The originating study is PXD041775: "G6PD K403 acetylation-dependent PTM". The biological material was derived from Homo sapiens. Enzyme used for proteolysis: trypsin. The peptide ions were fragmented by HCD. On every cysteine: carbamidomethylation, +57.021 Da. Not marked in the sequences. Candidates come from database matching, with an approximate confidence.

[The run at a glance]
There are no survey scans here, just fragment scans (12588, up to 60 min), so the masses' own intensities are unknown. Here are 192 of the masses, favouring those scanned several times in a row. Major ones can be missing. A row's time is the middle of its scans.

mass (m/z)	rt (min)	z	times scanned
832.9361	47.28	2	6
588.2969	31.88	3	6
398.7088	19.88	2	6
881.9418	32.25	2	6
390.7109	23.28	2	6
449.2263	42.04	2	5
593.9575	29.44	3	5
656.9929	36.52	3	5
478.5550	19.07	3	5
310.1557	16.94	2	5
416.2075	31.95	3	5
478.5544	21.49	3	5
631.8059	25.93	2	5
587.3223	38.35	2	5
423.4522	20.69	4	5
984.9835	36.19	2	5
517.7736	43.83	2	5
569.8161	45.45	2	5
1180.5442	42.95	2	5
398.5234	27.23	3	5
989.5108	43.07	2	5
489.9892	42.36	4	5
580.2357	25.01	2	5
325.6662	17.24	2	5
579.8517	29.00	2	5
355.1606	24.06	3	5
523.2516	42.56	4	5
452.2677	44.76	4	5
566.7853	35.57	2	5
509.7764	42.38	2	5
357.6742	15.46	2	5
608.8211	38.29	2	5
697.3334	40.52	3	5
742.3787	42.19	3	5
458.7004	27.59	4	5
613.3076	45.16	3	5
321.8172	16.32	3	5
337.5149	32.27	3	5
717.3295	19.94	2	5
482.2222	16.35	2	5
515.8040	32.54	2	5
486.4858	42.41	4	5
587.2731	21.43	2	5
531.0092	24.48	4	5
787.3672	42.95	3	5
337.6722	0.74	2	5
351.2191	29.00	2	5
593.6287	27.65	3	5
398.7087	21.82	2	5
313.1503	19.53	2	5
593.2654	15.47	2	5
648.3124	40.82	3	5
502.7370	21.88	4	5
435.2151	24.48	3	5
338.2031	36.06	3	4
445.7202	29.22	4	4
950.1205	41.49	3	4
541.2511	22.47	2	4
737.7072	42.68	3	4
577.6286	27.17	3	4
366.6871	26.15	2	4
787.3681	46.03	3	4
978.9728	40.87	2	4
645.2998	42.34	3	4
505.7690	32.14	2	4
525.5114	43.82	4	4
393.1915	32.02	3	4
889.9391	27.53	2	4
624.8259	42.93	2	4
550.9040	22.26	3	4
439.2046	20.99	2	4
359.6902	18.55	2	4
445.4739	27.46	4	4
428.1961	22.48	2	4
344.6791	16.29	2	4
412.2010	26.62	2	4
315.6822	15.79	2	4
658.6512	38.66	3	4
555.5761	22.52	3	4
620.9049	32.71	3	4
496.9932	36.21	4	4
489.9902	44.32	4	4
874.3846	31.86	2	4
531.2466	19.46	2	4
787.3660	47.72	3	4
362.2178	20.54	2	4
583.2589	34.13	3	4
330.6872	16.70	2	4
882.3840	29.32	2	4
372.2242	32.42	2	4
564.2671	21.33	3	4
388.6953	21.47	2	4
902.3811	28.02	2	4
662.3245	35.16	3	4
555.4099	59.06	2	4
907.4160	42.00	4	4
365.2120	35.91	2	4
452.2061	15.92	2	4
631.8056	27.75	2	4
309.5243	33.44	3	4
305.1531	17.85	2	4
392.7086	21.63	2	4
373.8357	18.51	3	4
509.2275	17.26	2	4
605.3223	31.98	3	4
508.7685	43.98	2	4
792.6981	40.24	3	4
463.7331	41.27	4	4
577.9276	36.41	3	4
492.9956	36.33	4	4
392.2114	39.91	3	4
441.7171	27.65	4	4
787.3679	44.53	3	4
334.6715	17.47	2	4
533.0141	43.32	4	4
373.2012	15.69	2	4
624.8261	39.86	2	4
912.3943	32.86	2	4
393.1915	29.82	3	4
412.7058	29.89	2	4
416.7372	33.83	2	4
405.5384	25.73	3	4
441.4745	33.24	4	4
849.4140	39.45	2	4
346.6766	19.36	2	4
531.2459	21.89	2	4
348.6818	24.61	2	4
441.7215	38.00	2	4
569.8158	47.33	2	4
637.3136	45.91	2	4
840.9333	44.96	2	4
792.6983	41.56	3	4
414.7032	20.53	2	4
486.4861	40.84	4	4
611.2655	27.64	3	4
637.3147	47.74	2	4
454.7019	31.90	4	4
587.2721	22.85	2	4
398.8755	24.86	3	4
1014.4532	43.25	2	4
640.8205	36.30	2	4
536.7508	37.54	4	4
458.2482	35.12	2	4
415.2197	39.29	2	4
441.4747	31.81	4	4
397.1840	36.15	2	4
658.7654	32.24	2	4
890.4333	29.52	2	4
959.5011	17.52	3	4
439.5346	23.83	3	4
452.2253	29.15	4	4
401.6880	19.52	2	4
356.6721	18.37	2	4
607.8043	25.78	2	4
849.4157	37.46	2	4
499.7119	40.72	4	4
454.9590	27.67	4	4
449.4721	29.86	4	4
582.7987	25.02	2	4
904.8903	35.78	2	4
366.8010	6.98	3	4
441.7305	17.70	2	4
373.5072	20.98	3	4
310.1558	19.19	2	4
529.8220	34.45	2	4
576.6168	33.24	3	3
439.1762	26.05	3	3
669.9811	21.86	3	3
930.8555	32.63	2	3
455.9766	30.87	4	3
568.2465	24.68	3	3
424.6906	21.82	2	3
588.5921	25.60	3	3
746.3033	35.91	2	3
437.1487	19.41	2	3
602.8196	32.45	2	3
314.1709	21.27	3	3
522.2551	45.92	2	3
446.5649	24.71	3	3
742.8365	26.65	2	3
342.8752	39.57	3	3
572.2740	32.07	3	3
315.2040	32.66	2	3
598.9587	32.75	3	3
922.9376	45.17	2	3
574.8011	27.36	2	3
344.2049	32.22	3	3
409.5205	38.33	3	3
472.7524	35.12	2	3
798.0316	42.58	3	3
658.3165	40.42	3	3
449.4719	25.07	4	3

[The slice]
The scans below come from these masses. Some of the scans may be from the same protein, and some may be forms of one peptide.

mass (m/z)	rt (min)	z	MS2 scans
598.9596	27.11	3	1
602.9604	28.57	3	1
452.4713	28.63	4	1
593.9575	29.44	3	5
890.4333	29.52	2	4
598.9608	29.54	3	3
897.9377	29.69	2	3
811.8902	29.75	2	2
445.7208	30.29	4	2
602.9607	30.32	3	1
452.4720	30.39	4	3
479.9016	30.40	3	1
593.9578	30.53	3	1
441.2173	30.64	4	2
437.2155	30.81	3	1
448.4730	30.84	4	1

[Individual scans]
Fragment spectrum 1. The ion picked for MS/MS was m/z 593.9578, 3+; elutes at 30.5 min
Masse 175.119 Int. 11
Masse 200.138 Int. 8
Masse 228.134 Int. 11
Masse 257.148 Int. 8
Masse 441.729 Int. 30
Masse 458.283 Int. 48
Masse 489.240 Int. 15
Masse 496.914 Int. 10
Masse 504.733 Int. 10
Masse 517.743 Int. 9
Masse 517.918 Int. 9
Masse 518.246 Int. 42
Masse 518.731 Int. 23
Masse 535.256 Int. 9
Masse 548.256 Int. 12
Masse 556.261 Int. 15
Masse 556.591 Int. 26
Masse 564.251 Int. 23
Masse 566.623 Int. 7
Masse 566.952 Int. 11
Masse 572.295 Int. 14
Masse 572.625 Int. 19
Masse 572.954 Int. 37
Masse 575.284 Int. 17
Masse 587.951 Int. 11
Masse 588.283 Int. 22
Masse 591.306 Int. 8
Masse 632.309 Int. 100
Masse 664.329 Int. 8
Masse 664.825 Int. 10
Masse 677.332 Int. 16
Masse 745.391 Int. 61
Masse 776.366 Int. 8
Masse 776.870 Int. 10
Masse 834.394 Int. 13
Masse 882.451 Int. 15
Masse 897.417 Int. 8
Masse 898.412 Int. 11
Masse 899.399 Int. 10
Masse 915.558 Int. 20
Putative peptide: LNSHM(ox)N(deam)ALHLGSQANR, 0.80; alternatively LN(deam)SHM(ox)NALHLGSQANR, 0.05; alternatively LNSHM(ox)NALHLGSQANR as its M+1 isotope, 0.05
Marked peaks for the leading candidate:
Masse 175.119 Int. 11 y1
Masse 200.138 Int. 8 a2
Masse 228.134 Int. 11 b2
Masse 257.148 Int. 8 unassigned
Masse 441.729 Int. 30 y8++
Masse 458.283 Int. 48 unassigned
Masse 489.240 Int. 15 y13+++
Masse 496.914 Int. 10 unassigned
Masse 504.733 Int. 10 unassigned
Masse 517.743 Int. 9 unassigned
Masse 517.918 Int. 9 unassigned
Masse 518.246 Int. 42 b9++
Masse 518.731 Int. 23 unassigned
Masse 535.256 Int. 9 unassigned
Masse 548.256 Int. 12 unassigned
Masse 556.261 Int. 15 y15+++
Masse 556.591 Int. 26 y15+++ iso1
Masse 564.251 Int. 23 unassigned
Masse 566.623 Int. 7 unassigned
Masse 566.952 Int. 11 unassigned
Masse 572.295 Int. 14 unassigned
Masse 572.625 Int. 19 precursor-CH4SO+++
Masse 572.954 Int. 37 precursor-CH4SO+++ iso1
Masse 575.284 Int. 17 y5
Masse 587.951 Int. 11 precursor-H2O+++
Masse 588.283 Int. 22 precursor-NH3+++
Masse 591.306 Int. 8 y11++
Masse 632.309 Int. 100 y6
Masse 664.329 Int. 8 unassigned
Masse 664.825 Int. 10 y12++
Masse 677.332 Int. 16 unassigned
Masse 745.391 Int. 61 y7
Masse 776.366 Int. 8 unassigned
Masse 776.870 Int. 10 y14++
Masse 834.394 Int. 13 unassigned
Masse 882.451 Int. 15 y8
Masse 897.417 Int. 8 unassigned
Masse 898.412 Int. 11 b8
Masse 899.399 Int. 10 unassigned
Masse 915.558 Int. 20 unassigned

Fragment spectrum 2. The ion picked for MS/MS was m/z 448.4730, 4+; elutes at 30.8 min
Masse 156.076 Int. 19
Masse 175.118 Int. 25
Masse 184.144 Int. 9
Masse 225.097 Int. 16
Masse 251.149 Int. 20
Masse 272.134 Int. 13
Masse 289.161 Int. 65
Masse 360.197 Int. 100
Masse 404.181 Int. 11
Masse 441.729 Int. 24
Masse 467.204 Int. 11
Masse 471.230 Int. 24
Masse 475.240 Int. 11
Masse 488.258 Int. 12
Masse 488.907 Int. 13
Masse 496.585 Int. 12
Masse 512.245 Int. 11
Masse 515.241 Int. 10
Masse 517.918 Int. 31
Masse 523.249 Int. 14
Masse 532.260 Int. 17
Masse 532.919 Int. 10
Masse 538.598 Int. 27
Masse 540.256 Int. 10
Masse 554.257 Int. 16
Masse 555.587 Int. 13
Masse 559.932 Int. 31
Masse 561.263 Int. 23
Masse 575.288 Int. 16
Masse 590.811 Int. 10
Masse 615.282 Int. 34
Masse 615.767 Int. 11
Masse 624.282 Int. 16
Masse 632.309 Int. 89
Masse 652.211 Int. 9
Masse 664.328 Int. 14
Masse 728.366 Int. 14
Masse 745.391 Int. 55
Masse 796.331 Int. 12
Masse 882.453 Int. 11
Putative peptide: (fo)-LNSHMNALHLGSQANR, 0.85; alternatively LNS(fo)HMNALHLGSQANR, 0.05
Too few site-determining ions to place the modification firmly.
Marked peaks for the leading candidate:
Masse 156.076 Int. 19 unassigned
Masse 175.118 Int. 25 y1
Masse 184.144 Int. 9 unassigned
Masse 225.097 Int. 16 internal SH
Masse 251.149 Int. 20 internal LH
Masse 272.134 Int. 13 y2-NH3
Masse 289.161 Int. 65 y2
Masse 360.197 Int. 100 y3
Masse 404.181 Int. 11 unassigned
Masse 441.729 Int. 24 y8++
Masse 467.204 Int. 11 unassigned
Masse 471.230 Int. 24 y4-NH3
Masse 475.240 Int. 11 unassigned
Masse 488.258 Int. 12 y4
Masse 488.907 Int. 13 unassigned
Masse 496.585 Int. 12 unassigned
Masse 512.245 Int. 11 unassigned
Masse 515.241 Int. 10 unassigned
Masse 517.918 Int. 31 unassigned
Masse 523.249 Int. 14 unassigned
Masse 532.260 Int. 17 unassigned
Masse 532.919 Int. 10 unassigned
Masse 538.598 Int. 27 unassigned
Masse 540.256 Int. 10 unassigned
Masse 554.257 Int. 16 unassigned
Masse 555.587 Int. 13 unassigned
Masse 559.932 Int. 31 unassigned
Masse 561.263 Int. 23 unassigned
Masse 575.288 Int. 16 y5
Masse 590.811 Int. 10 y11++
Masse 615.282 Int. 34 y6-NH3
Masse 615.767 Int. 11 unassigned
Masse 624.282 Int. 16 unassigned
Masse 632.309 Int. 89 y6
Masse 652.211 Int. 9 unassigned
Masse 664.328 Int. 14 unassigned
Masse 728.366 Int. 14 y7-NH3
Masse 745.391 Int. 55 y7
Masse 796.331 Int. 12 b7
Masse 882.453 Int. 11 y8

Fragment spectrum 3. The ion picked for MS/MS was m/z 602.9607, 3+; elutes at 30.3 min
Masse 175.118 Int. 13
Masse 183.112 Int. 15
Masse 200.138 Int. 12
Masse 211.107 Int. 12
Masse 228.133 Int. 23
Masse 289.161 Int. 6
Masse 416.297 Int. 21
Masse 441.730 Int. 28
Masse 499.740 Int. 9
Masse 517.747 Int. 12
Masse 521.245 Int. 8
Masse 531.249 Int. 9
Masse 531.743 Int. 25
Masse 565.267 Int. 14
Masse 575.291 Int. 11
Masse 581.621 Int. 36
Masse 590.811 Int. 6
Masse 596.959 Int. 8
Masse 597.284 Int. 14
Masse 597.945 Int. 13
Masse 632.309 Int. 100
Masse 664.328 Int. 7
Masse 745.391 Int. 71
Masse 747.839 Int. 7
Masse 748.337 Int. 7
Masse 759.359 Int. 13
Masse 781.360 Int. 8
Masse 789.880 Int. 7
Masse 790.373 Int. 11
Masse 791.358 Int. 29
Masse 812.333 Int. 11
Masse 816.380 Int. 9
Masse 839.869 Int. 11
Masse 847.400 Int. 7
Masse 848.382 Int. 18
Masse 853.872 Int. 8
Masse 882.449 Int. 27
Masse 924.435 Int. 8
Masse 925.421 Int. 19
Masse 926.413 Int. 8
Compared with scan 2, this peptide measures about 16.00 Da heavier. Shared peaks include scan 2's y1, y2, y5, y6, y7, y8, y8++ and y11++. Moved by the same mass: scan 2's b7 to 812.333.
Putative peptide: LNS(fo)HM(ox)NALHLGSQANR, 0.85
Marked peaks:
Masse 175.118 Int. 13 y1
Masse 183.112 Int. 15 unassigned
Masse 200.138 Int. 12 a2
Masse 211.107 Int. 12 b2-NH3
Masse 228.133 Int. 23 b2
Masse 289.161 Int. 6 y2
Masse 416.297 Int. 21 unassigned
Masse 441.730 Int. 28 y8++
Masse 499.740 Int. 9 unassigned
Masse 517.747 Int. 12 unassigned
Masse 521.245 Int. 8 unassigned
Masse 531.249 Int. 9 unassigned
Masse 531.743 Int. 25 b9++
Masse 565.267 Int. 14 y15+++
Masse 575.291 Int. 11 y5
Masse 581.621 Int. 36 unassigned
Masse 590.811 Int. 6 y11++
Masse 596.959 Int. 8 precursor-H2O+++
Masse 597.284 Int. 14 precursor-NH3+++
Masse 597.945 Int. 13 unassigned
Masse 632.309 Int. 100 y6
Masse 664.328 Int. 7 y12++
Masse 745.391 Int. 71 y7
Masse 747.839 Int. 7 unassigned
Masse 748.337 Int. 7 b7-CH4SO
Masse 759.359 Int. 13 unassigned
Masse 781.360 Int. 8 y14-H2O++
Masse 789.880 Int. 7 unassigned
Masse 790.373 Int. 11 y14++
Masse 791.358 Int. 29 unassigned
Masse 812.333 Int. 11 b7
Masse 816.380 Int. 9 unassigned
Masse 839.869 Int. 11 unassigned
Masse 847.400 Int. 7 y15++
Masse 848.382 Int. 18 unassigned
Masse 853.872 Int. 8 unassigned
Masse 882.449 Int. 27 y8
Masse 924.435 Int. 8 unassigned
Masse 925.421 Int. 19 b8
Masse 926.413 Int. 8 unassigned

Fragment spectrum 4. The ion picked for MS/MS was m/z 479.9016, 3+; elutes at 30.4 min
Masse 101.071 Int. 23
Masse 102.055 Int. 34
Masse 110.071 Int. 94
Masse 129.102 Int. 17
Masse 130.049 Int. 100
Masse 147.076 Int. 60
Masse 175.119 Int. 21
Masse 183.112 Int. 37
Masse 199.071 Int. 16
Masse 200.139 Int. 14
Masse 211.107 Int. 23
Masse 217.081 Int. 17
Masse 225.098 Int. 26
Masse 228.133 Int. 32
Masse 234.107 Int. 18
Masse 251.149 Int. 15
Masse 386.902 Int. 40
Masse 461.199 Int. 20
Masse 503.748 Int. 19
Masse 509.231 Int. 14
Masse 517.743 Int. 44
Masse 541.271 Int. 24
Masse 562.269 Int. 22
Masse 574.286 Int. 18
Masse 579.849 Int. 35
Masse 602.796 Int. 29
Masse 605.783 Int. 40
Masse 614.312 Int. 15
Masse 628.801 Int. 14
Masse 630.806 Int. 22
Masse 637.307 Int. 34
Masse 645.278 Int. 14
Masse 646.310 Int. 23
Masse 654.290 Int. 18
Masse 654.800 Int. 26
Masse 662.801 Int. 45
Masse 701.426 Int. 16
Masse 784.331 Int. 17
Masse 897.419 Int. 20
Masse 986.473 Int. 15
Against scan 3, this peptide measures about 369.18 Da lighter. The peaks in common include that scan's b2. Moved by the same mass, divided by the ion's charge: that scan's y14++ to 605.783 (y11++ here), y15++ to 662.801 (y12++ here).
Putative peptide: LNSHM(ox)NALHLGSQ, 0.95
Marked peaks:
Masse 101.071 Int. 23 Q immonium
Masse 102.055 Int. 34 unassigned
Masse 110.071 Int. 94 H immonium
Masse 129.102 Int. 17 unassigned
Masse 130.049 Int. 100 y1-NH3
Masse 147.076 Int. 60 y1
Masse 175.119 Int. 21 unassigned
Masse 183.112 Int. 37 unassigned
Masse 199.071 Int. 16 unassigned
Masse 200.139 Int. 14 a2
Masse 211.107 Int. 23 b2-NH3
Masse 217.081 Int. 17 y2-NH3
Masse 225.098 Int. 26 internal SH
Masse 228.133 Int. 32 b2
Masse 234.107 Int. 18 y2
Masse 251.149 Int. 15 internal LH
Masse 386.902 Int. 40 unassigned
Masse 461.199 Int. 20 unassigned
Masse 503.748 Int. 19 unassigned
Masse 509.231 Int. 14 b9-NH3++
Masse 517.743 Int. 44 b9++
Masse 541.271 Int. 24 y5
Masse 562.269 Int. 22 y10++
Masse 574.286 Int. 18 b10++
Masse 579.849 Int. 35 unassigned
Masse 602.796 Int. 29 b11++
Masse 605.783 Int. 40 y11++
Masse 614.312 Int. 15 unassigned
Masse 628.801 Int. 14 unassigned
Masse 630.806 Int. 22 y12-CH4SO++
Masse 637.307 Int. 34 b12-H2O++
Masse 645.278 Int. 14 unassigned
Masse 646.310 Int. 23 b12++
Masse 654.290 Int. 18 y12-NH3++
Masse 654.800 Int. 26 unassigned
Masse 662.801 Int. 45 y12++
Masse 701.426 Int. 16 unassigned
Masse 784.331 Int. 17 b7
Masse 897.419 Int. 20 b8
Masse 986.473 Int. 15 y9

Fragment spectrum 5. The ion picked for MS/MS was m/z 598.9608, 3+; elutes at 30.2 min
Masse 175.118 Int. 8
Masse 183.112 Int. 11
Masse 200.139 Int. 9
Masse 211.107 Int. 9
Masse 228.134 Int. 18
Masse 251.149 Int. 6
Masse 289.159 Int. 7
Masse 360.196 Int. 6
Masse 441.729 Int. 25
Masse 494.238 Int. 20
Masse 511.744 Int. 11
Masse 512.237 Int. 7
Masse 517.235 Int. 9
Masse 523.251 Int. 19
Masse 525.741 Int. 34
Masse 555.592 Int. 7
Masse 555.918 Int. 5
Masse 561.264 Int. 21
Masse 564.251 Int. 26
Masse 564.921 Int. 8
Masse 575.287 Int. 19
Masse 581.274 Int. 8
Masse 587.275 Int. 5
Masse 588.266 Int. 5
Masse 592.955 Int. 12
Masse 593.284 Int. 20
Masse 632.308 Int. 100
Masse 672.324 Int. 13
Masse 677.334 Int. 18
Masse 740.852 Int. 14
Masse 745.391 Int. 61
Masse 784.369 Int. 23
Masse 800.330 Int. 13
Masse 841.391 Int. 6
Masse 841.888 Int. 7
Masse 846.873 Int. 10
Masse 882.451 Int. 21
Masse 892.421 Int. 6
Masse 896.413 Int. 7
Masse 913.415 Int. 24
Relative to scan 2, this peptide measures about 4.00 Da heavier. Shared peaks include scan 2's y1, y2, y3, y5, y6, y7, y8 and y8++. Shifted by that mass: scan 2's b7 to 800.330.
Putative peptide: LNSHM(diox)NALHLGSQANR, 0.85
Marked peaks:
Masse 175.118 Int. 8 y1
Masse 183.112 Int. 11 unassigned
Masse 200.139 Int. 9 a2
Masse 211.107 Int. 9 b2-NH3
Masse 228.134 Int. 18 b2
Masse 251.149 Int. 6 internal LH
Masse 289.159 Int. 7 y2
Masse 360.196 Int. 6 y3
Masse 441.729 Int. 25 y8++
Masse 494.238 Int. 20 y13+++
Masse 511.744 Int. 11 unassigned
Masse 512.237 Int. 7 unassigned
Masse 517.235 Int. 9 unassigned
Masse 523.251 Int. 19 y14+++
Masse 525.741 Int. 34 b9++
Masse 555.592 Int. 7 unassigned
Masse 555.918 Int. 5 unassigned
Masse 561.264 Int. 21 y15+++
Masse 564.251 Int. 26 unassigned
Masse 564.921 Int. 8 unassigned
Masse 575.287 Int. 19 y5
Masse 581.274 Int. 8 unassigned
Masse 587.275 Int. 5 unassigned
Masse 588.266 Int. 5 unassigned
Masse 592.955 Int. 12 precursor-H2O+++
Masse 593.284 Int. 20 precursor-NH3+++
Masse 632.308 Int. 100 y6
Masse 672.324 Int. 13 y12++
Masse 677.334 Int. 18 unassigned
Masse 740.852 Int. 14 y13++
Masse 745.391 Int. 61 y7
Masse 784.369 Int. 23 y14++
Masse 800.330 Int. 13 b7
Masse 841.391 Int. 6 y15++
Masse 841.888 Int. 7 y15++ iso1
Masse 846.873 Int. 10 unassigned
Masse 882.451 Int. 21 y8
Masse 892.421 Int. 6 unassigned
Masse 896.413 Int. 7 unassigned
Masse 913.415 Int. 24 b8

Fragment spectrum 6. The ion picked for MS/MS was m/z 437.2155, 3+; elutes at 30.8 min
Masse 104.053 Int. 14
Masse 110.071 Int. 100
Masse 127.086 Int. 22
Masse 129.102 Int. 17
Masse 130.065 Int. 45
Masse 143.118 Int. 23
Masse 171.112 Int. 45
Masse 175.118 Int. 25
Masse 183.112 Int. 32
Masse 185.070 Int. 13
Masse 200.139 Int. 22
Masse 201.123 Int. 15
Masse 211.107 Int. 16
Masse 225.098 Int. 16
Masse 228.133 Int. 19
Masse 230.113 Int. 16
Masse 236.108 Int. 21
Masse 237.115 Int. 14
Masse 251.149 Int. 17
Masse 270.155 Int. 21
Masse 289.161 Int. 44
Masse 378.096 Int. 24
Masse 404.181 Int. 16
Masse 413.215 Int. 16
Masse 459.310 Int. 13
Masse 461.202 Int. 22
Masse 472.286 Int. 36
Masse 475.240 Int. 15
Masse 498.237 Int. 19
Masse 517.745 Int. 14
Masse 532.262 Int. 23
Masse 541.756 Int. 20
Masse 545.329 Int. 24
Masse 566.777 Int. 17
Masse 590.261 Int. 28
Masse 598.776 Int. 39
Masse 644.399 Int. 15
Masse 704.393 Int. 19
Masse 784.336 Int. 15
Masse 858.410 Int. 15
Against scan 4, this peptide measures about 128.06 Da lighter. Shared peaks include that scan's b2, b7 and b9++. Shifted by that mass, divided by the ion's charge: that scan's y5 to 413.215 (y4 here), y9 to 858.410 (y8 here), y10++ to 498.237 (y9++ here), y11++ to 541.756 (y10++ here), y12++ to 598.776 (y11++ here).
Putative peptide: LNSHM(ox)NALHLGS, 0.98
Marked peaks:
Masse 104.053 Int. 14 M immonium
Masse 110.071 Int. 100 H immonium
Masse 127.086 Int. 22 unassigned
Masse 129.102 Int. 17 unassigned
Masse 130.065 Int. 45 unassigned
Masse 143.118 Int. 23 unassigned
Masse 171.112 Int. 45 unassigned
Masse 175.118 Int. 25 unassigned
Masse 183.112 Int. 32 unassigned
Masse 185.070 Int. 13 unassigned
Masse 200.139 Int. 22 a2
Masse 201.123 Int. 15 unassigned
Masse 211.107 Int. 16 b2-NH3
Masse 225.098 Int. 16 unassigned
Masse 228.133 Int. 19 b2
Masse 230.113 Int. 16 unassigned
Masse 236.108 Int. 21 unassigned
Masse 237.115 Int. 14 unassigned
Masse 251.149 Int. 17 unassigned
Masse 270.155 Int. 21 unassigned
Masse 289.161 Int. 44 unassigned
Masse 378.096 Int. 24 unassigned
Masse 404.181 Int. 16 unassigned
Masse 413.215 Int. 16 y4
Masse 459.310 Int. 13 unassigned
Masse 461.202 Int. 22 unassigned
Masse 472.286 Int. 36 unassigned
Masse 475.240 Int. 15 unassigned
Masse 498.237 Int. 19 y9++
Masse 517.745 Int. 14 b9++
Masse 532.262 Int. 23 unassigned
Masse 541.756 Int. 20 y10++
Masse 545.329 Int. 24 unassigned
Masse 566.777 Int. 17 y11-CH4SO++
Masse 590.261 Int. 28 y11-NH3++
Masse 598.776 Int. 39 y11++
Masse 644.399 Int. 15 unassigned
Masse 704.393 Int. 19 unassigned
Masse 784.336 Int. 15 b7
Masse 858.410 Int. 15 y8

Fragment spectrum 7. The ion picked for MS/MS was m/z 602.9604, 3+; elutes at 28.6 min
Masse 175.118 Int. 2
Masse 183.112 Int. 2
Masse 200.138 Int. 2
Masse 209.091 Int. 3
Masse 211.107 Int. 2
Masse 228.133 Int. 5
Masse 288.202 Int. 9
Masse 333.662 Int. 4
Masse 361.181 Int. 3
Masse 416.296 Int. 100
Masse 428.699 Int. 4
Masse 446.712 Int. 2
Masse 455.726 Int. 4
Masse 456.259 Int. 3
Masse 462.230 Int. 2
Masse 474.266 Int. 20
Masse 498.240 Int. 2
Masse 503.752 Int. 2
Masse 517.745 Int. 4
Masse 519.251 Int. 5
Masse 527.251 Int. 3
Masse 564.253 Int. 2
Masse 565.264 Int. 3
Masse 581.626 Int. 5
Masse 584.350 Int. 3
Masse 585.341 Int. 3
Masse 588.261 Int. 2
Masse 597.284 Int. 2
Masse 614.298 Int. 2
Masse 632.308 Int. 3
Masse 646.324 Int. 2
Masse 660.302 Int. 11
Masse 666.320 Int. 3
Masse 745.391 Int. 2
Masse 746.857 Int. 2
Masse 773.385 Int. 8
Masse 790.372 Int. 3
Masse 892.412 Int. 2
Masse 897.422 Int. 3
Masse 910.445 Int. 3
Putative peptide: LNSHM(ox)NALHLGS(fo)QANR, 0.30
Marked peaks:
Masse 175.118 Int. 2 y1
Masse 183.112 Int. 2 unassigned
Masse 200.138 Int. 2 a2
Masse 209.091 Int. 3 unassigned
Masse 211.107 Int. 2 b2-NH3
Masse 228.133 Int. 5 b2
Masse 288.202 Int. 9 unassigned
Masse 333.662 Int. 4 unassigned
Masse 361.181 Int. 3 unassigned
Masse 416.296 Int. 100 unassigned
Masse 428.699 Int. 4 unassigned
Masse 446.712 Int. 2 unassigned
Masse 455.726 Int. 4 y8++
Masse 456.259 Int. 3 unassigned
Masse 462.230 Int. 2 unassigned
Masse 474.266 Int. 20 unassigned
Masse 498.240 Int. 2 y13+++
Masse 503.752 Int. 2 y9-NH3++
Masse 517.745 Int. 4 b9++
Masse 519.251 Int. 5 unassigned
Masse 527.251 Int. 3 y14+++
Masse 564.253 Int. 2 unassigned
Masse 565.264 Int. 3 y15+++
Masse 581.626 Int. 5 precursor-CH4SO+++
Masse 584.350 Int. 3 unassigned
Masse 585.341 Int. 3 unassigned
Masse 588.261 Int. 2 unassigned
Masse 597.284 Int. 2 precursor-NH3+++
Masse 614.298 Int. 2 unassigned
Masse 632.308 Int. 3 unassigned
Masse 646.324 Int. 2 unassigned
Masse 660.302 Int. 11 y6
Masse 666.320 Int. 3 unassigned
Masse 745.391 Int. 2 unassigned
Masse 746.857 Int. 2 y13++
Masse 773.385 Int. 8 y7
Masse 790.372 Int. 3 y14++
Masse 892.412 Int. 2 unassigned
Masse 897.422 Int. 3 b8
Masse 910.445 Int. 3 y8

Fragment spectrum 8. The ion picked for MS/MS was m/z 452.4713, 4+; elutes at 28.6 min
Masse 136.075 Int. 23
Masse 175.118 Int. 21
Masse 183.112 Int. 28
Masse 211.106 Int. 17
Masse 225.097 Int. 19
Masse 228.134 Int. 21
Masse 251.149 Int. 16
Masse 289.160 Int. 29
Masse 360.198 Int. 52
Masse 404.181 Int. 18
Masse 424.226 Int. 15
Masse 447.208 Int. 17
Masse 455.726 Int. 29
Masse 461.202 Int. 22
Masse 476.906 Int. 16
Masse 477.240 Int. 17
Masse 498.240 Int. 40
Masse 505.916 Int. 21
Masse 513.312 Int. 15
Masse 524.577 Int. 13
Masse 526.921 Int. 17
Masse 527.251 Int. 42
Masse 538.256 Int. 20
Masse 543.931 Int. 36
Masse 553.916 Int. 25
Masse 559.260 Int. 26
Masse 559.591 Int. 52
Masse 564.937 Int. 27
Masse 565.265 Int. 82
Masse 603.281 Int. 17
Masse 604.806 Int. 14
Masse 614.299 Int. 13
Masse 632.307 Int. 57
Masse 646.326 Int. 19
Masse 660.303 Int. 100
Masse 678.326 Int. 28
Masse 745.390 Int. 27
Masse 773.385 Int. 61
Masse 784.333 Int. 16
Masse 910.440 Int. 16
Same neutral mass as scan 3, at another charge, but 2 min earlier. A modification may sit on another residue here, which would move the fragments between the two sites. Recurring here: that scan's b2, y1, y2 and y15+++.
Putative peptide: LNSHM(ox)NALHLGS(fo)QANR, 0.80
Marked peaks:
Masse 136.075 Int. 23 unassigned
Masse 175.118 Int. 21 y1
Masse 183.112 Int. 28 unassigned
Masse 211.106 Int. 17 b2-NH3
Masse 225.097 Int. 19 internal SH
Masse 228.134 Int. 21 b2
Masse 251.149 Int. 16 internal LH
Masse 289.160 Int. 29 y2
Masse 360.198 Int. 52 y3
Masse 404.181 Int. 18 unassigned
Masse 424.226 Int. 15 unassigned
Masse 447.208 Int. 17 y8-NH3++
Masse 455.726 Int. 29 y8++
Masse 461.202 Int. 22 unassigned
Masse 476.906 Int. 16 unassigned
Masse 477.240 Int. 17 unassigned
Masse 498.240 Int. 40 y13+++
Masse 505.916 Int. 21 unassigned
Masse 513.312 Int. 15 unassigned
Masse 524.577 Int. 13 unassigned
Masse 526.921 Int. 17 unassigned
Masse 527.251 Int. 42 y14+++
Masse 538.256 Int. 20 unassigned
Masse 543.931 Int. 36 unassigned
Masse 553.916 Int. 25 unassigned
Masse 559.260 Int. 26 unassigned
Masse 559.591 Int. 52 unassigned
Masse 564.937 Int. 27 unassigned
Masse 565.265 Int. 82 y15+++
Masse 603.281 Int. 17 y5
Masse 604.806 Int. 14 y11++
Masse 614.299 Int. 13 unassigned
Masse 632.307 Int. 57 unassigned
Masse 646.326 Int. 19 y12-CH4SO++
Masse 660.303 Int. 100 y6
Masse 678.326 Int. 28 y12++
Masse 745.390 Int. 27 unassigned
Masse 773.385 Int. 61 y7
Masse 784.333 Int. 16 b7
Masse 910.440 Int. 16 y8

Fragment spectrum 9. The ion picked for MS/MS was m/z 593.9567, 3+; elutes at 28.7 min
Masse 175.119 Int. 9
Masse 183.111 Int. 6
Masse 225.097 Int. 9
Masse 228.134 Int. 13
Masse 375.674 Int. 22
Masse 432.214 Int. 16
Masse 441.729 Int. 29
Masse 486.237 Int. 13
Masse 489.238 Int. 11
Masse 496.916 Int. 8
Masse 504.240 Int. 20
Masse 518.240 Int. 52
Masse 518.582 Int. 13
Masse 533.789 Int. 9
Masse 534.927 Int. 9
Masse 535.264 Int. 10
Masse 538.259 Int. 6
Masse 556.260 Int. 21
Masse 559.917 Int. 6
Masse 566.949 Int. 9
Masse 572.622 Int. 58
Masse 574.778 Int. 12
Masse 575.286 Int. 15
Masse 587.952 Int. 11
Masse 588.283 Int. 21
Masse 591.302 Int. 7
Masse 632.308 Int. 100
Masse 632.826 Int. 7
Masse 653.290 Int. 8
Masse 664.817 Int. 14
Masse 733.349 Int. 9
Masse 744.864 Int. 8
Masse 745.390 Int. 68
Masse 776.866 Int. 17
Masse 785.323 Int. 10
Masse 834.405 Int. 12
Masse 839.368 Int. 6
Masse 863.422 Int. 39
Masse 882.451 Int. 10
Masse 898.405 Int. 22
Relative to scan 3, the neutral mass is about 27.01 Da lighter. Recurring here: that scan's b2, y1, y5, y6, y7, y8 and y8++. Shifted by that mass, divided by the ion's charge: that scan's b7 to 785.323, b8 to 898.405, b9++ to 518.240, y14++ to 776.866, y15+++ to 556.260.
Putative peptide: LNSHM(ox)N(deam)ALHLGSQANR, 0.98
Marked peaks:
Masse 175.119 Int. 9 y1
Masse 183.111 Int. 6 unassigned
Masse 225.097 Int. 9 internal SH
Masse 228.134 Int. 13 b2
Masse 375.674 Int. 22 unassigned
Masse 432.214 Int. 16 unassigned
Masse 441.729 Int. 29 y8++
Masse 486.237 Int. 13 unassigned
Masse 489.238 Int. 11 y13+++
Masse 496.916 Int. 8 unassigned
Masse 504.240 Int. 20 unassigned
Masse 518.240 Int. 52 b9++
Masse 518.582 Int. 13 unassigned
Masse 533.789 Int. 9 y10++
Masse 534.927 Int. 9 unassigned
Masse 535.264 Int. 10 b5-CH4SO
Masse 538.259 Int. 6 unassigned
Masse 556.260 Int. 21 y15+++
Masse 559.917 Int. 6 unassigned
Masse 566.949 Int. 9 unassigned
Masse 572.622 Int. 58 precursor-CH4SO+++
Masse 574.778 Int. 12 b10++
Masse 575.286 Int. 15 y5
Masse 587.952 Int. 11 precursor-H2O+++
Masse 588.283 Int. 21 precursor-NH3+++
Masse 591.302 Int. 7 y11++
Masse 632.308 Int. 100 y6
Masse 632.826 Int. 7 y12-CH4SO++
Masse 653.290 Int. 8 unassigned
Masse 664.817 Int. 14 y12++
Masse 733.349 Int. 9 y13++
Masse 744.864 Int. 8 y14-CH4SO++
Masse 745.390 Int. 68 y7
Masse 776.866 Int. 17 y14++
Masse 785.323 Int. 10 b7
Masse 834.405 Int. 12 b8-CH4SO
Masse 839.368 Int. 6 unassigned
Masse 863.422 Int. 39 unassigned
Masse 882.451 Int. 10 y8
Masse 898.405 Int. 22 b8

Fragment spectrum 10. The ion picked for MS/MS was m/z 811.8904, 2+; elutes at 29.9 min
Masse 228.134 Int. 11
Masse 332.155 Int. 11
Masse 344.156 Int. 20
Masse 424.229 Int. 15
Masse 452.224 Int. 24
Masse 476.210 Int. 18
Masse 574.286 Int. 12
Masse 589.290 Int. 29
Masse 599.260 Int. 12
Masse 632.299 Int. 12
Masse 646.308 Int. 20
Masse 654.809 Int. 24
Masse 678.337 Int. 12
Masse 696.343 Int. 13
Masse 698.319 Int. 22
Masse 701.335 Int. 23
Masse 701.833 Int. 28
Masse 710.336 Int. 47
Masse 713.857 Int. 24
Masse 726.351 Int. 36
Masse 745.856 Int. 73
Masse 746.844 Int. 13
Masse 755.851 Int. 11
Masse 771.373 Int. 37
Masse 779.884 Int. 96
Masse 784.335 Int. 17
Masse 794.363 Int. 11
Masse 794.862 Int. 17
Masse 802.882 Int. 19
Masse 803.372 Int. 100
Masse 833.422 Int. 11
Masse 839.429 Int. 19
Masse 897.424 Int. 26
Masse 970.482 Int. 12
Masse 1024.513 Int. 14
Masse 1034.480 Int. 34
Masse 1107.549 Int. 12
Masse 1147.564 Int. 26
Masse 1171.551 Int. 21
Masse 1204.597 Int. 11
Against scan 4, this peptide measures about 185.08 Da heavier. The peaks in common include that scan's b2, b7, b8, b10++ and b12++. Moved by the same mass, divided by the ion's charge: scan 4's y1 to 332.155 (y3 here), y5 to 726.351 (y7 here), y9 to 1171.551 (y11 here), y10++ to 654.809 (y12++ here), y11++ to 698.319 (y13++ here).
Putative peptide: LNSHM(ox)NALHLGSQAN, 0.99
Marked peaks:
Masse 228.134 Int. 11 b2
Masse 332.155 Int. 11 y3
Masse 344.156 Int. 20 internal GSQA
Masse 424.229 Int. 15 a4
Masse 452.224 Int. 24 b4
Masse 476.210 Int. 18 y5
Masse 574.286 Int. 12 b10++
Masse 589.290 Int. 29 y6
Masse 599.260 Int. 12 b5
Masse 632.299 Int. 12 unassigned
Masse 646.308 Int. 20 b12++
Masse 654.809 Int. 24 y12++
Masse 678.337 Int. 12 unassigned
Masse 696.343 Int. 13 unassigned
Masse 698.319 Int. 22 y13++
Masse 701.335 Int. 23 b13-H2O++
Masse 701.833 Int. 28 b13-NH3++
Masse 710.336 Int. 47 b13++
Masse 713.857 Int. 24 unassigned
Masse 726.351 Int. 36 y7
Masse 745.856 Int. 73 b14++
Masse 746.844 Int. 13 unassigned
Masse 755.851 Int. 11 unassigned
Masse 771.373 Int. 37 unassigned
Masse 779.884 Int. 96 precursor-CH4SO++
Masse 784.335 Int. 17 b7
Masse 794.363 Int. 11 unassigned
Masse 794.862 Int. 17 unassigned
Masse 802.882 Int. 19 precursor-H2O++
Masse 803.372 Int. 100 precursor-NH3++
Masse 833.422 Int. 11 b8-CH4SO
Masse 839.429 Int. 19 y8
Masse 897.424 Int. 26 b8
Masse 970.482 Int. 12 b9-CH4SO
Masse 1024.513 Int. 14 y10
Masse 1034.480 Int. 34 b9
Masse 1107.549 Int. 12 y11-CH4SO
Masse 1147.564 Int. 26 b10
Masse 1171.551 Int. 21 y11
Masse 1204.597 Int. 11 b11

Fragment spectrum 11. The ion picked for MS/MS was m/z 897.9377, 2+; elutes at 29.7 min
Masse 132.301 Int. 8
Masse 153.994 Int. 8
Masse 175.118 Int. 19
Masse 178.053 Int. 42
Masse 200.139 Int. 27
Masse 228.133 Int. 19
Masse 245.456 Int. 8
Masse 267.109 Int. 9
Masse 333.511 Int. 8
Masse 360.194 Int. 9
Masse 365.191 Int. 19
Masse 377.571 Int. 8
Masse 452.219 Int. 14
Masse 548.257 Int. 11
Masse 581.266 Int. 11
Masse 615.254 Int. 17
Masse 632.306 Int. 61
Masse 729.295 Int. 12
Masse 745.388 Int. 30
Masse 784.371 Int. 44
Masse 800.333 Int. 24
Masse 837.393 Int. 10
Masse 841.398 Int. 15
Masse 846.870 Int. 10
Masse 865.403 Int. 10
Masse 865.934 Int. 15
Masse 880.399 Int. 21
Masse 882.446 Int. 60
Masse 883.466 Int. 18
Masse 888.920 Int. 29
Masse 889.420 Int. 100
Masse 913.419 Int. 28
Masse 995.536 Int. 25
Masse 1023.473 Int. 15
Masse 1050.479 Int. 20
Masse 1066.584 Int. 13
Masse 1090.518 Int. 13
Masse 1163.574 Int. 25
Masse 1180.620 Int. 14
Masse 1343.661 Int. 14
Same neutral mass as scan 5, in a different charge state. Shared peaks include that scan's b8, y1, y3, y6, y7, y8, y14++ and y15++.
Putative peptide: LNSHM(diox)NALHLGSQANR, 0.90
Marked peaks:
Masse 132.301 Int. 8 unassigned
Masse 153.994 Int. 8 unassigned
Masse 175.118 Int. 19 y1
Masse 178.053 Int. 42 unassigned
Masse 200.139 Int. 27 a2
Masse 228.133 Int. 19 b2
Masse 245.456 Int. 8 unassigned
Masse 267.109 Int. 9 unassigned
Masse 333.511 Int. 8 unassigned
Masse 360.194 Int. 9 y3
Masse 365.191 Int. 19 unassigned
Masse 377.571 Int. 8 unassigned
Masse 452.219 Int. 14 b4
Masse 548.257 Int. 11 unassigned
Masse 581.266 Int. 11 unassigned
Masse 615.254 Int. 17 b5
Masse 632.306 Int. 61 y6
Masse 729.295 Int. 12 b6
Masse 745.388 Int. 30 y7
Masse 784.371 Int. 44 y14++
Masse 800.333 Int. 24 b7
Masse 837.393 Int. 10 unassigned
Masse 841.398 Int. 15 y15++
Masse 846.870 Int. 10 unassigned
Masse 865.403 Int. 10 unassigned
Masse 865.934 Int. 15 unassigned
Masse 880.399 Int. 21 unassigned
Masse 882.446 Int. 60 y8
Masse 883.466 Int. 18 unassigned
Masse 888.920 Int. 29 precursor-H2O++
Masse 889.420 Int. 100 precursor-NH3++
Masse 913.419 Int. 28 b8
Masse 995.536 Int. 25 y9
Masse 1023.473 Int. 15 unassigned
Masse 1050.479 Int. 20 b9
Masse 1066.584 Int. 13 y10
Masse 1090.518 Int. 13 unassigned
Masse 1163.574 Int. 25 b10
Masse 1180.620 Int. 14 y11
Masse 1343.661 Int. 14 y12

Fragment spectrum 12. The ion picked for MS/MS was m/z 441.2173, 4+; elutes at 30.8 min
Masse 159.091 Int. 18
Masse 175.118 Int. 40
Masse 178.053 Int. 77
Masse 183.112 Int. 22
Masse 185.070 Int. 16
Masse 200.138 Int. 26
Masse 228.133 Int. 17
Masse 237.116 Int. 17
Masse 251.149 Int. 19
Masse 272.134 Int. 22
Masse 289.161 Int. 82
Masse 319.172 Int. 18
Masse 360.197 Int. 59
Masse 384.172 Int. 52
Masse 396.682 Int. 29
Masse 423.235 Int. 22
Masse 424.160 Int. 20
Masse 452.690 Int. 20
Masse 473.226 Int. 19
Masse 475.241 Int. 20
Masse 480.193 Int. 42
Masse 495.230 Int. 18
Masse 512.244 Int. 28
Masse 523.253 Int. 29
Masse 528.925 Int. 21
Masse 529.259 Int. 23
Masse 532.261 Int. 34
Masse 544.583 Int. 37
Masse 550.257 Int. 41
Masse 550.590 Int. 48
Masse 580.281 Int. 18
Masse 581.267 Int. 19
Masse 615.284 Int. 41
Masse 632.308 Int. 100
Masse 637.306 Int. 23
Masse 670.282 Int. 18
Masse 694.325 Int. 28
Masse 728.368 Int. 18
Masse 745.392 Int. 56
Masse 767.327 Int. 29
Relative to scan 9, this peptide measures about 18.01 Da lighter. Shared peaks include scan 9's b2, y1, y6 and y7. Moved by the same mass, divided by the ion's charge: scan 9's y15+++ to 550.257.
Putative peptide: LNSHM(ox)N(-nh3)ALHLGSQANR, 0.50; alternatively LN(-nh3)SHM(ox)NALHLGSQANR, 0.10
Too few site-determining ions to place the modification firmly.
Marked peaks for the leading candidate:
Masse 159.091 Int. 18 unassigned
Masse 175.118 Int. 40 y1
Masse 178.053 Int. 77 unassigned
Masse 183.112 Int. 22 unassigned
Masse 185.070 Int. 16 unassigned
Masse 200.138 Int. 26 a2
Masse 228.133 Int. 17 b2
Masse 237.116 Int. 17 unassigned
Masse 251.149 Int. 19 internal LH
Masse 272.134 Int. 22 y2-NH3
Masse 289.161 Int. 82 y2
Masse 319.172 Int. 18 unassigned
Masse 360.197 Int. 59 y3
Masse 384.172 Int. 52 unassigned
Masse 396.682 Int. 29 unassigned
Masse 423.235 Int. 22 unassigned
Masse 424.160 Int. 20 unassigned
Masse 452.690 Int. 20 unassigned
Masse 473.226 Int. 19 unassigned
Masse 475.241 Int. 20 unassigned
Masse 480.193 Int. 42 unassigned
Masse 495.230 Int. 18 unassigned
Masse 512.244 Int. 28 y14+++
Masse 523.253 Int. 29 unassigned
Masse 528.925 Int. 21 unassigned
Masse 529.259 Int. 23 unassigned
Masse 532.261 Int. 34 unassigned
Masse 544.583 Int. 37 unassigned
Masse 550.257 Int. 41 y15+++
Masse 550.590 Int. 48 y15+++ iso1
Masse 580.281 Int. 18 unassigned
Masse 581.267 Int. 19 unassigned
Masse 615.284 Int. 41 y6-NH3
Masse 632.308 Int. 100 y6
Masse 637.306 Int. 23 unassigned
Masse 670.282 Int. 18 unassigned
Masse 694.325 Int. 28 unassigned
Masse 728.368 Int. 18 y7-NH3
Masse 745.392 Int. 56 y7
Masse 767.327 Int. 29 unassigned

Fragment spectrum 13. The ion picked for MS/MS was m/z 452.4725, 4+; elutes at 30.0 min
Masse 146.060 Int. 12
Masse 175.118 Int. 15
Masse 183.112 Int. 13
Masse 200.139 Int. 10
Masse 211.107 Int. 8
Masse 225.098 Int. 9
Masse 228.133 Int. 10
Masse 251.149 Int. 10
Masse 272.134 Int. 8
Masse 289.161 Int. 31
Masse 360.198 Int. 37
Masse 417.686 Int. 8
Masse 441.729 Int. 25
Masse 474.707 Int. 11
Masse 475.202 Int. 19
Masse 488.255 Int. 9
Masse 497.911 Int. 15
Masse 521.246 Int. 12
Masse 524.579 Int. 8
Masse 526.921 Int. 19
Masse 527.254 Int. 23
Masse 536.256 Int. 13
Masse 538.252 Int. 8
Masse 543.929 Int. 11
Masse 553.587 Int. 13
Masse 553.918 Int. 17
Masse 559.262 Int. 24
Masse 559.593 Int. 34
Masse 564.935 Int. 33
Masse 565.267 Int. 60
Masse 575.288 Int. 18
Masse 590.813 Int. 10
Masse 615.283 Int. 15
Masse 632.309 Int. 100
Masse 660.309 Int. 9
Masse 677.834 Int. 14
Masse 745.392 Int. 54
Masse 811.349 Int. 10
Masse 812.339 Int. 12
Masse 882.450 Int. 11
Same neutral mass as scan 3, at another charge and at about the same time. Recurring here: scan 3's y2, y5, y6, y7, y8, y8++, y11++ and y15+++.
Putative peptide: LNS(fo)HM(ox)NALHLGSQANR, 0.70; alternatively (fo)-LNSHM(ox)NALHLGSQANR, 0.15
Too few site-determining ions to place the modification firmly.
Marked peaks for the leading candidate:
Masse 146.060 Int. 12 unassigned
Masse 175.118 Int. 15 y1
Masse 183.112 Int. 13 unassigned
Masse 200.139 Int. 10 a2
Masse 211.107 Int. 8 b2-NH3
Masse 225.098 Int. 9 unassigned
Masse 228.133 Int. 10 b2
Masse 251.149 Int. 10 internal LH
Masse 272.134 Int. 8 y2-NH3
Masse 289.161 Int. 31 y2
Masse 360.198 Int. 37 y3
Masse 417.686 Int. 8 unassigned
Masse 441.729 Int. 25 y8++
Masse 474.707 Int. 11 unassigned
Masse 475.202 Int. 19 unassigned
Masse 488.255 Int. 9 y4
Masse 497.911 Int. 15 unassigned
Masse 521.246 Int. 12 unassigned
Masse 524.579 Int. 8 unassigned
Masse 526.921 Int. 19 unassigned
Masse 527.254 Int. 23 y14+++
Masse 536.256 Int. 13 unassigned
Masse 538.252 Int. 8 unassigned
Masse 543.929 Int. 11 unassigned
Masse 553.587 Int. 13 unassigned
Masse 553.918 Int. 17 unassigned
Masse 559.262 Int. 24 unassigned
Masse 559.593 Int. 34 unassigned
Masse 564.935 Int. 33 unassigned
Masse 565.267 Int. 60 y15+++
Masse 575.288 Int. 18 y5
Masse 590.813 Int. 10 y11++
Masse 615.283 Int. 15 y6-NH3
Masse 632.309 Int. 100 y6
Masse 660.309 Int. 9 b12++
Masse 677.834 Int. 14 unassigned
Masse 745.392 Int. 54 y7
Masse 811.349 Int. 10 unassigned
Masse 812.339 Int. 12 b7
Masse 882.450 Int. 11 y8

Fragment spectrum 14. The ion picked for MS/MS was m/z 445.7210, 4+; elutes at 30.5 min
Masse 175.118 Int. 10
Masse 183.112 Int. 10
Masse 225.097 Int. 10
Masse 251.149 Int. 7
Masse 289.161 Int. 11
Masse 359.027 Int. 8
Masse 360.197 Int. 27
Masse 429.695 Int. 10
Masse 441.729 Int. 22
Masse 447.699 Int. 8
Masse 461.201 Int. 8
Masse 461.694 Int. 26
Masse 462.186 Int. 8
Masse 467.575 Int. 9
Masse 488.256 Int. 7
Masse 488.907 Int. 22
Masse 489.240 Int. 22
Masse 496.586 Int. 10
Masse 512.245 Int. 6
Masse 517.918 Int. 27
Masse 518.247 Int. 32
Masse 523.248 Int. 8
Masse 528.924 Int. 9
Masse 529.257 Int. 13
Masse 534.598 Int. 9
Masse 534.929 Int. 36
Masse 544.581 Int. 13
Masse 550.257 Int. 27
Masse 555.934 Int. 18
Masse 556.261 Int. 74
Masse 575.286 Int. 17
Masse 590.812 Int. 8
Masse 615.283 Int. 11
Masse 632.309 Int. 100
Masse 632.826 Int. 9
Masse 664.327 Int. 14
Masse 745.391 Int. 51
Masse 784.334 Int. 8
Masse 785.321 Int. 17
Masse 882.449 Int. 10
The same neutral mass as scan 9, at another charge, but 2 min later. A modification may sit on another residue here, which would move the fragments between the two sites. Recurring here: that scan's b7, y1, y5, y6, y7, y8, y8++ and y15+++.
Putative peptide: LN(deam)SHM(ox)NALHLGSQANR, 0.80; alternatively LNSHM(ox)NALHLGSQANR as its M+1 isotope, 0.10
Either deamidation, or the instrument picked a heavier isotope.
Marked peaks for the leading candidate:
Masse 175.118 Int. 10 y1
Masse 183.112 Int. 10 unassigned
Masse 225.097 Int. 10 internal SH
Masse 251.149 Int. 7 internal LH
Masse 289.161 Int. 11 y2
Masse 359.027 Int. 8 unassigned
Masse 360.197 Int. 27 y3
Masse 429.695 Int. 10 unassigned
Masse 441.729 Int. 22 y8++
Masse 447.699 Int. 8 unassigned
Masse 461.201 Int. 8 unassigned
Masse 461.694 Int. 26 unassigned
Masse 462.186 Int. 8 unassigned
Masse 467.575 Int. 9 unassigned
Masse 488.256 Int. 7 y4
Masse 488.907 Int. 22 y13+++
Masse 489.240 Int. 22 y13+++ iso1
Masse 496.586 Int. 10 unassigned
Masse 512.245 Int. 6 unassigned
Masse 517.918 Int. 27 y14+++
Masse 518.247 Int. 32 unassigned
Masse 523.248 Int. 8 unassigned
Masse 528.924 Int. 9 unassigned
Masse 529.257 Int. 13 unassigned
Masse 534.598 Int. 9 unassigned
Masse 534.929 Int. 36 unassigned
Masse 544.581 Int. 13 unassigned
Masse 550.257 Int. 27 unassigned
Masse 555.934 Int. 18 unassigned
Masse 556.261 Int. 74 y15+++
Masse 575.286 Int. 17 y5
Masse 590.812 Int. 8 y11++
Masse 615.283 Int. 11 y6-NH3
Masse 632.309 Int. 100 y6
Masse 632.826 Int. 9 unassigned
Masse 664.327 Int. 14 y12++
Masse 745.391 Int. 51 y7
Masse 784.334 Int. 8 unassigned
Masse 785.321 Int. 17 b7
Masse 882.449 Int. 10 y8

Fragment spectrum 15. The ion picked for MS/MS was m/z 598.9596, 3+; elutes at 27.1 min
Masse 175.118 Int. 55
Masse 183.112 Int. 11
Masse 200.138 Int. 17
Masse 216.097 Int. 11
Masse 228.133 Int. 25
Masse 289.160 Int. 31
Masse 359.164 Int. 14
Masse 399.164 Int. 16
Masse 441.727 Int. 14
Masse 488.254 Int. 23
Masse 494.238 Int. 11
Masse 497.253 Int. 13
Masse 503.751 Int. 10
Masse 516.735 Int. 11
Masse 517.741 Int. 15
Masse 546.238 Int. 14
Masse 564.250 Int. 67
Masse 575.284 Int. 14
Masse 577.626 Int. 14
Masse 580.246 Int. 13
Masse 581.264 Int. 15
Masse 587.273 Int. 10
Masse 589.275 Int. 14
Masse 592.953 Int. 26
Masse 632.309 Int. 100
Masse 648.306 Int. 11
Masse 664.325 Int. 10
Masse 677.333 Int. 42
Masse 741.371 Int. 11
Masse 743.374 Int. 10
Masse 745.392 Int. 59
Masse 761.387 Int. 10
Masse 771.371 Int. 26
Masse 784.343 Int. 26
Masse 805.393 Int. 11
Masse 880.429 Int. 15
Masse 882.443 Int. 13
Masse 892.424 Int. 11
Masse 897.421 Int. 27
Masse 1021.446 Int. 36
Compared with scan 3, the neutral mass is about 12.00 Da lighter. Recurring here: that scan's y1, y2, y5, y6, y7, y8, y8++ and y12++.
Putative peptide: LNSH(ox)M(ox)NALHLGSQANR, 0.60; alternatively LNSHM(ox)NALH(ox)LGSQANR, 0.10
Too few site-determining ions to place the modification firmly.
Marked peaks for the leading candidate:
Masse 175.118 Int. 55 y1
Masse 183.112 Int. 11 unassigned
Masse 200.138 Int. 17 a2
Masse 216.097 Int. 11 internal SQ
Masse 228.133 Int. 25 b2
Masse 289.160 Int. 31 y2
Masse 359.164 Int. 14 unassigned
Masse 399.164 Int. 16 unassigned
Masse 441.727 Int. 14 y8++
Masse 488.254 Int. 23 y4
Masse 494.238 Int. 11 y13+++
Masse 497.253 Int. 13 unassigned
Masse 503.751 Int. 10 unassigned
Masse 516.735 Int. 11 b9-H2O++
Masse 517.741 Int. 15 unassigned
Masse 546.238 Int. 14 unassigned
Masse 564.250 Int. 67 unassigned
Masse 575.284 Int. 14 y5
Masse 577.626 Int. 14 precursor-CH4SO+++
Masse 580.246 Int. 13 unassigned
Masse 581.264 Int. 15 unassigned
Masse 587.273 Int. 10 unassigned
Masse 589.275 Int. 14 unassigned
Masse 592.953 Int. 26 precursor-H2O+++
Masse 632.309 Int. 100 y6
Masse 648.306 Int. 11 unassigned
Masse 664.325 Int. 10 y12++
Masse 677.333 Int. 42 unassigned
Masse 741.371 Int. 11 unassigned
Masse 743.374 Int. 10 unassigned
Masse 745.392 Int. 59 y7
Masse 761.387 Int. 10 unassigned
Masse 771.371 Int. 26 unassigned
Masse 784.343 Int. 26 unassigned
Masse 805.393 Int. 11 unassigned
Masse 880.429 Int. 15 unassigned
Masse 882.443 Int. 13 y8
Masse 892.424 Int. 11 unassigned
Masse 897.421 Int. 27 unassigned
Masse 1021.446 Int. 36 unassigned

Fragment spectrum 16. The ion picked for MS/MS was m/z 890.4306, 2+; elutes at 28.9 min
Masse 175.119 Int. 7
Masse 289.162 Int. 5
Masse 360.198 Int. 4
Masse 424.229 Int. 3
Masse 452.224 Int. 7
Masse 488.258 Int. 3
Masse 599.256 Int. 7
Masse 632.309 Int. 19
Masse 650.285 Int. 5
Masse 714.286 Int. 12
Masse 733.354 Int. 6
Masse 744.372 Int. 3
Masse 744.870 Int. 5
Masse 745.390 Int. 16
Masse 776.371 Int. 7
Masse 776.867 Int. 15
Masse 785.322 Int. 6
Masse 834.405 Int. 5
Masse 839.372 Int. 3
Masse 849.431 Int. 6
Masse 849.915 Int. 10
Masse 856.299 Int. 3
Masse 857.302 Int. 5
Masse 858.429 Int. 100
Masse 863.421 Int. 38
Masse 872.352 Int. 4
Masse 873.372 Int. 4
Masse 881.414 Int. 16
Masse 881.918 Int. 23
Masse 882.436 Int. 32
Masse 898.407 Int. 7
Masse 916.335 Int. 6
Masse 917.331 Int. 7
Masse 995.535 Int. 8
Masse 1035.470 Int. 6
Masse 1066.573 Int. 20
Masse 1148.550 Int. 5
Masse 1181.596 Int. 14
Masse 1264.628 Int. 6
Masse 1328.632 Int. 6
Same neutral mass as scan 9, at another charge and at about the same time. Recurring here: scan 9's b7, b8, y1, y6, y7, y13++ and y14++.
Putative peptide: LNSHM(ox)N(deam)ALHLGSQANR, 0.99
Marked peaks:
Masse 175.119 Int. 7 y1
Masse 289.162 Int. 5 y2
Masse 360.198 Int. 4 y3
Masse 424.229 Int. 3 a4
Masse 452.224 Int. 7 b4
Masse 488.258 Int. 3 y4
Masse 599.256 Int. 7 b5
Masse 632.309 Int. 19 y6
Masse 650.285 Int. 5 b6-CH4SO
Masse 714.286 Int. 12 b6
Masse 733.354 Int. 6 y13++
Masse 744.372 Int. 3 unassigned
Masse 744.870 Int. 5 y14-CH4SO++
Masse 745.390 Int. 16 y7
Masse 776.371 Int. 7 unassigned
Masse 776.867 Int. 15 y14++
Masse 785.322 Int. 6 b7
Masse 834.405 Int. 5 b8-CH4SO
Masse 839.372 Int. 3 unassigned
Masse 849.431 Int. 6 unassigned
Masse 849.915 Int. 10 unassigned
Masse 856.299 Int. 3 unassigned
Masse 857.302 Int. 5 unassigned
Masse 858.429 Int. 100 precursor-CH4SO++
Masse 863.421 Int. 38 unassigned
Masse 872.352 Int. 4 unassigned
Masse 873.372 Int. 4 unassigned
Masse 881.414 Int. 16 unassigned
Masse 881.918 Int. 23 precursor-NH3++
Masse 882.436 Int. 32 unassigned
Masse 898.407 Int. 7 b8
Masse 916.335 Int. 6 unassigned
Masse 917.331 Int. 7 unassigned
Masse 995.535 Int. 8 y9
Masse 1035.470 Int. 6 b9
Masse 1066.573 Int. 20 y10
Masse 1148.550 Int. 5 b10
Masse 1181.596 Int. 14 y11
Masse 1264.628 Int. 6 y12-CH4SO
Masse 1328.632 Int. 6 y12

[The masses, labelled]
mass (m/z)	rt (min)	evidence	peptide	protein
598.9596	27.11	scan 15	LNSH(ox)M(ox)NALHLGSQANR (uncertain)	G6PD, if the peptide is right
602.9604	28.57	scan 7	LNSHM(ox)NALHLGS(fo)QANR (only a guess)	G6PD, if the peptide is right
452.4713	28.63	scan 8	LNSHM(ox)NALHLGS(fo)QANR (uncertain)	G6PD, if the peptide is right
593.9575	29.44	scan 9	LNSHM(ox)N(deam)ALHLGSQANR	G6PD
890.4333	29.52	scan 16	LNSHM(ox)N(deam)ALHLGSQANR	G6PD
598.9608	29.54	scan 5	LNSHM(diox)NALHLGSQANR	G6PD
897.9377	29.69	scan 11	LNSHM(diox)NALHLGSQANR	G6PD
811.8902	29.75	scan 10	LNSHM(ox)NALHLGSQAN	G6PD
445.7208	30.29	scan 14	LN(deam)SHM(ox)NALHLGSQANR (uncertain)	G6PD
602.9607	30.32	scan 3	LNS(fo)HM(ox)NALHLGSQANR	G6PD
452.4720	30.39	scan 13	LNS(fo)HM(ox)NALHLGSQANR (site uncertain)	G6PD
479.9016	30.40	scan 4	LNSHM(ox)NALHLGSQ	G6PD
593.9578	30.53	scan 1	LNSHM(ox)N(deam)ALHLGSQANR (modification uncertain)	G6PD
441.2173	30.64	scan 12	LNSHM(ox)N(-nh3)ALHLGSQANR (uncertain)	G6PD, if the peptide is right
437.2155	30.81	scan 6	LNSHM(ox)NALHLGS	G6PD
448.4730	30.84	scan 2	(fo)-LNSHMNALHLGSQANR (site uncertain)	G6PD

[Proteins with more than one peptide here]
- Scans 1, 2, 3, 4, 5, 6, 9, 10, 11, 13, 14 and 16: 4 peptides of Glucose-6-phosphate 1-dehydrogenase (G6PD, P11413). These scans cover residues 121-136 of its 515 residues. Scans 7, 8, 12 and 15 may belong here too.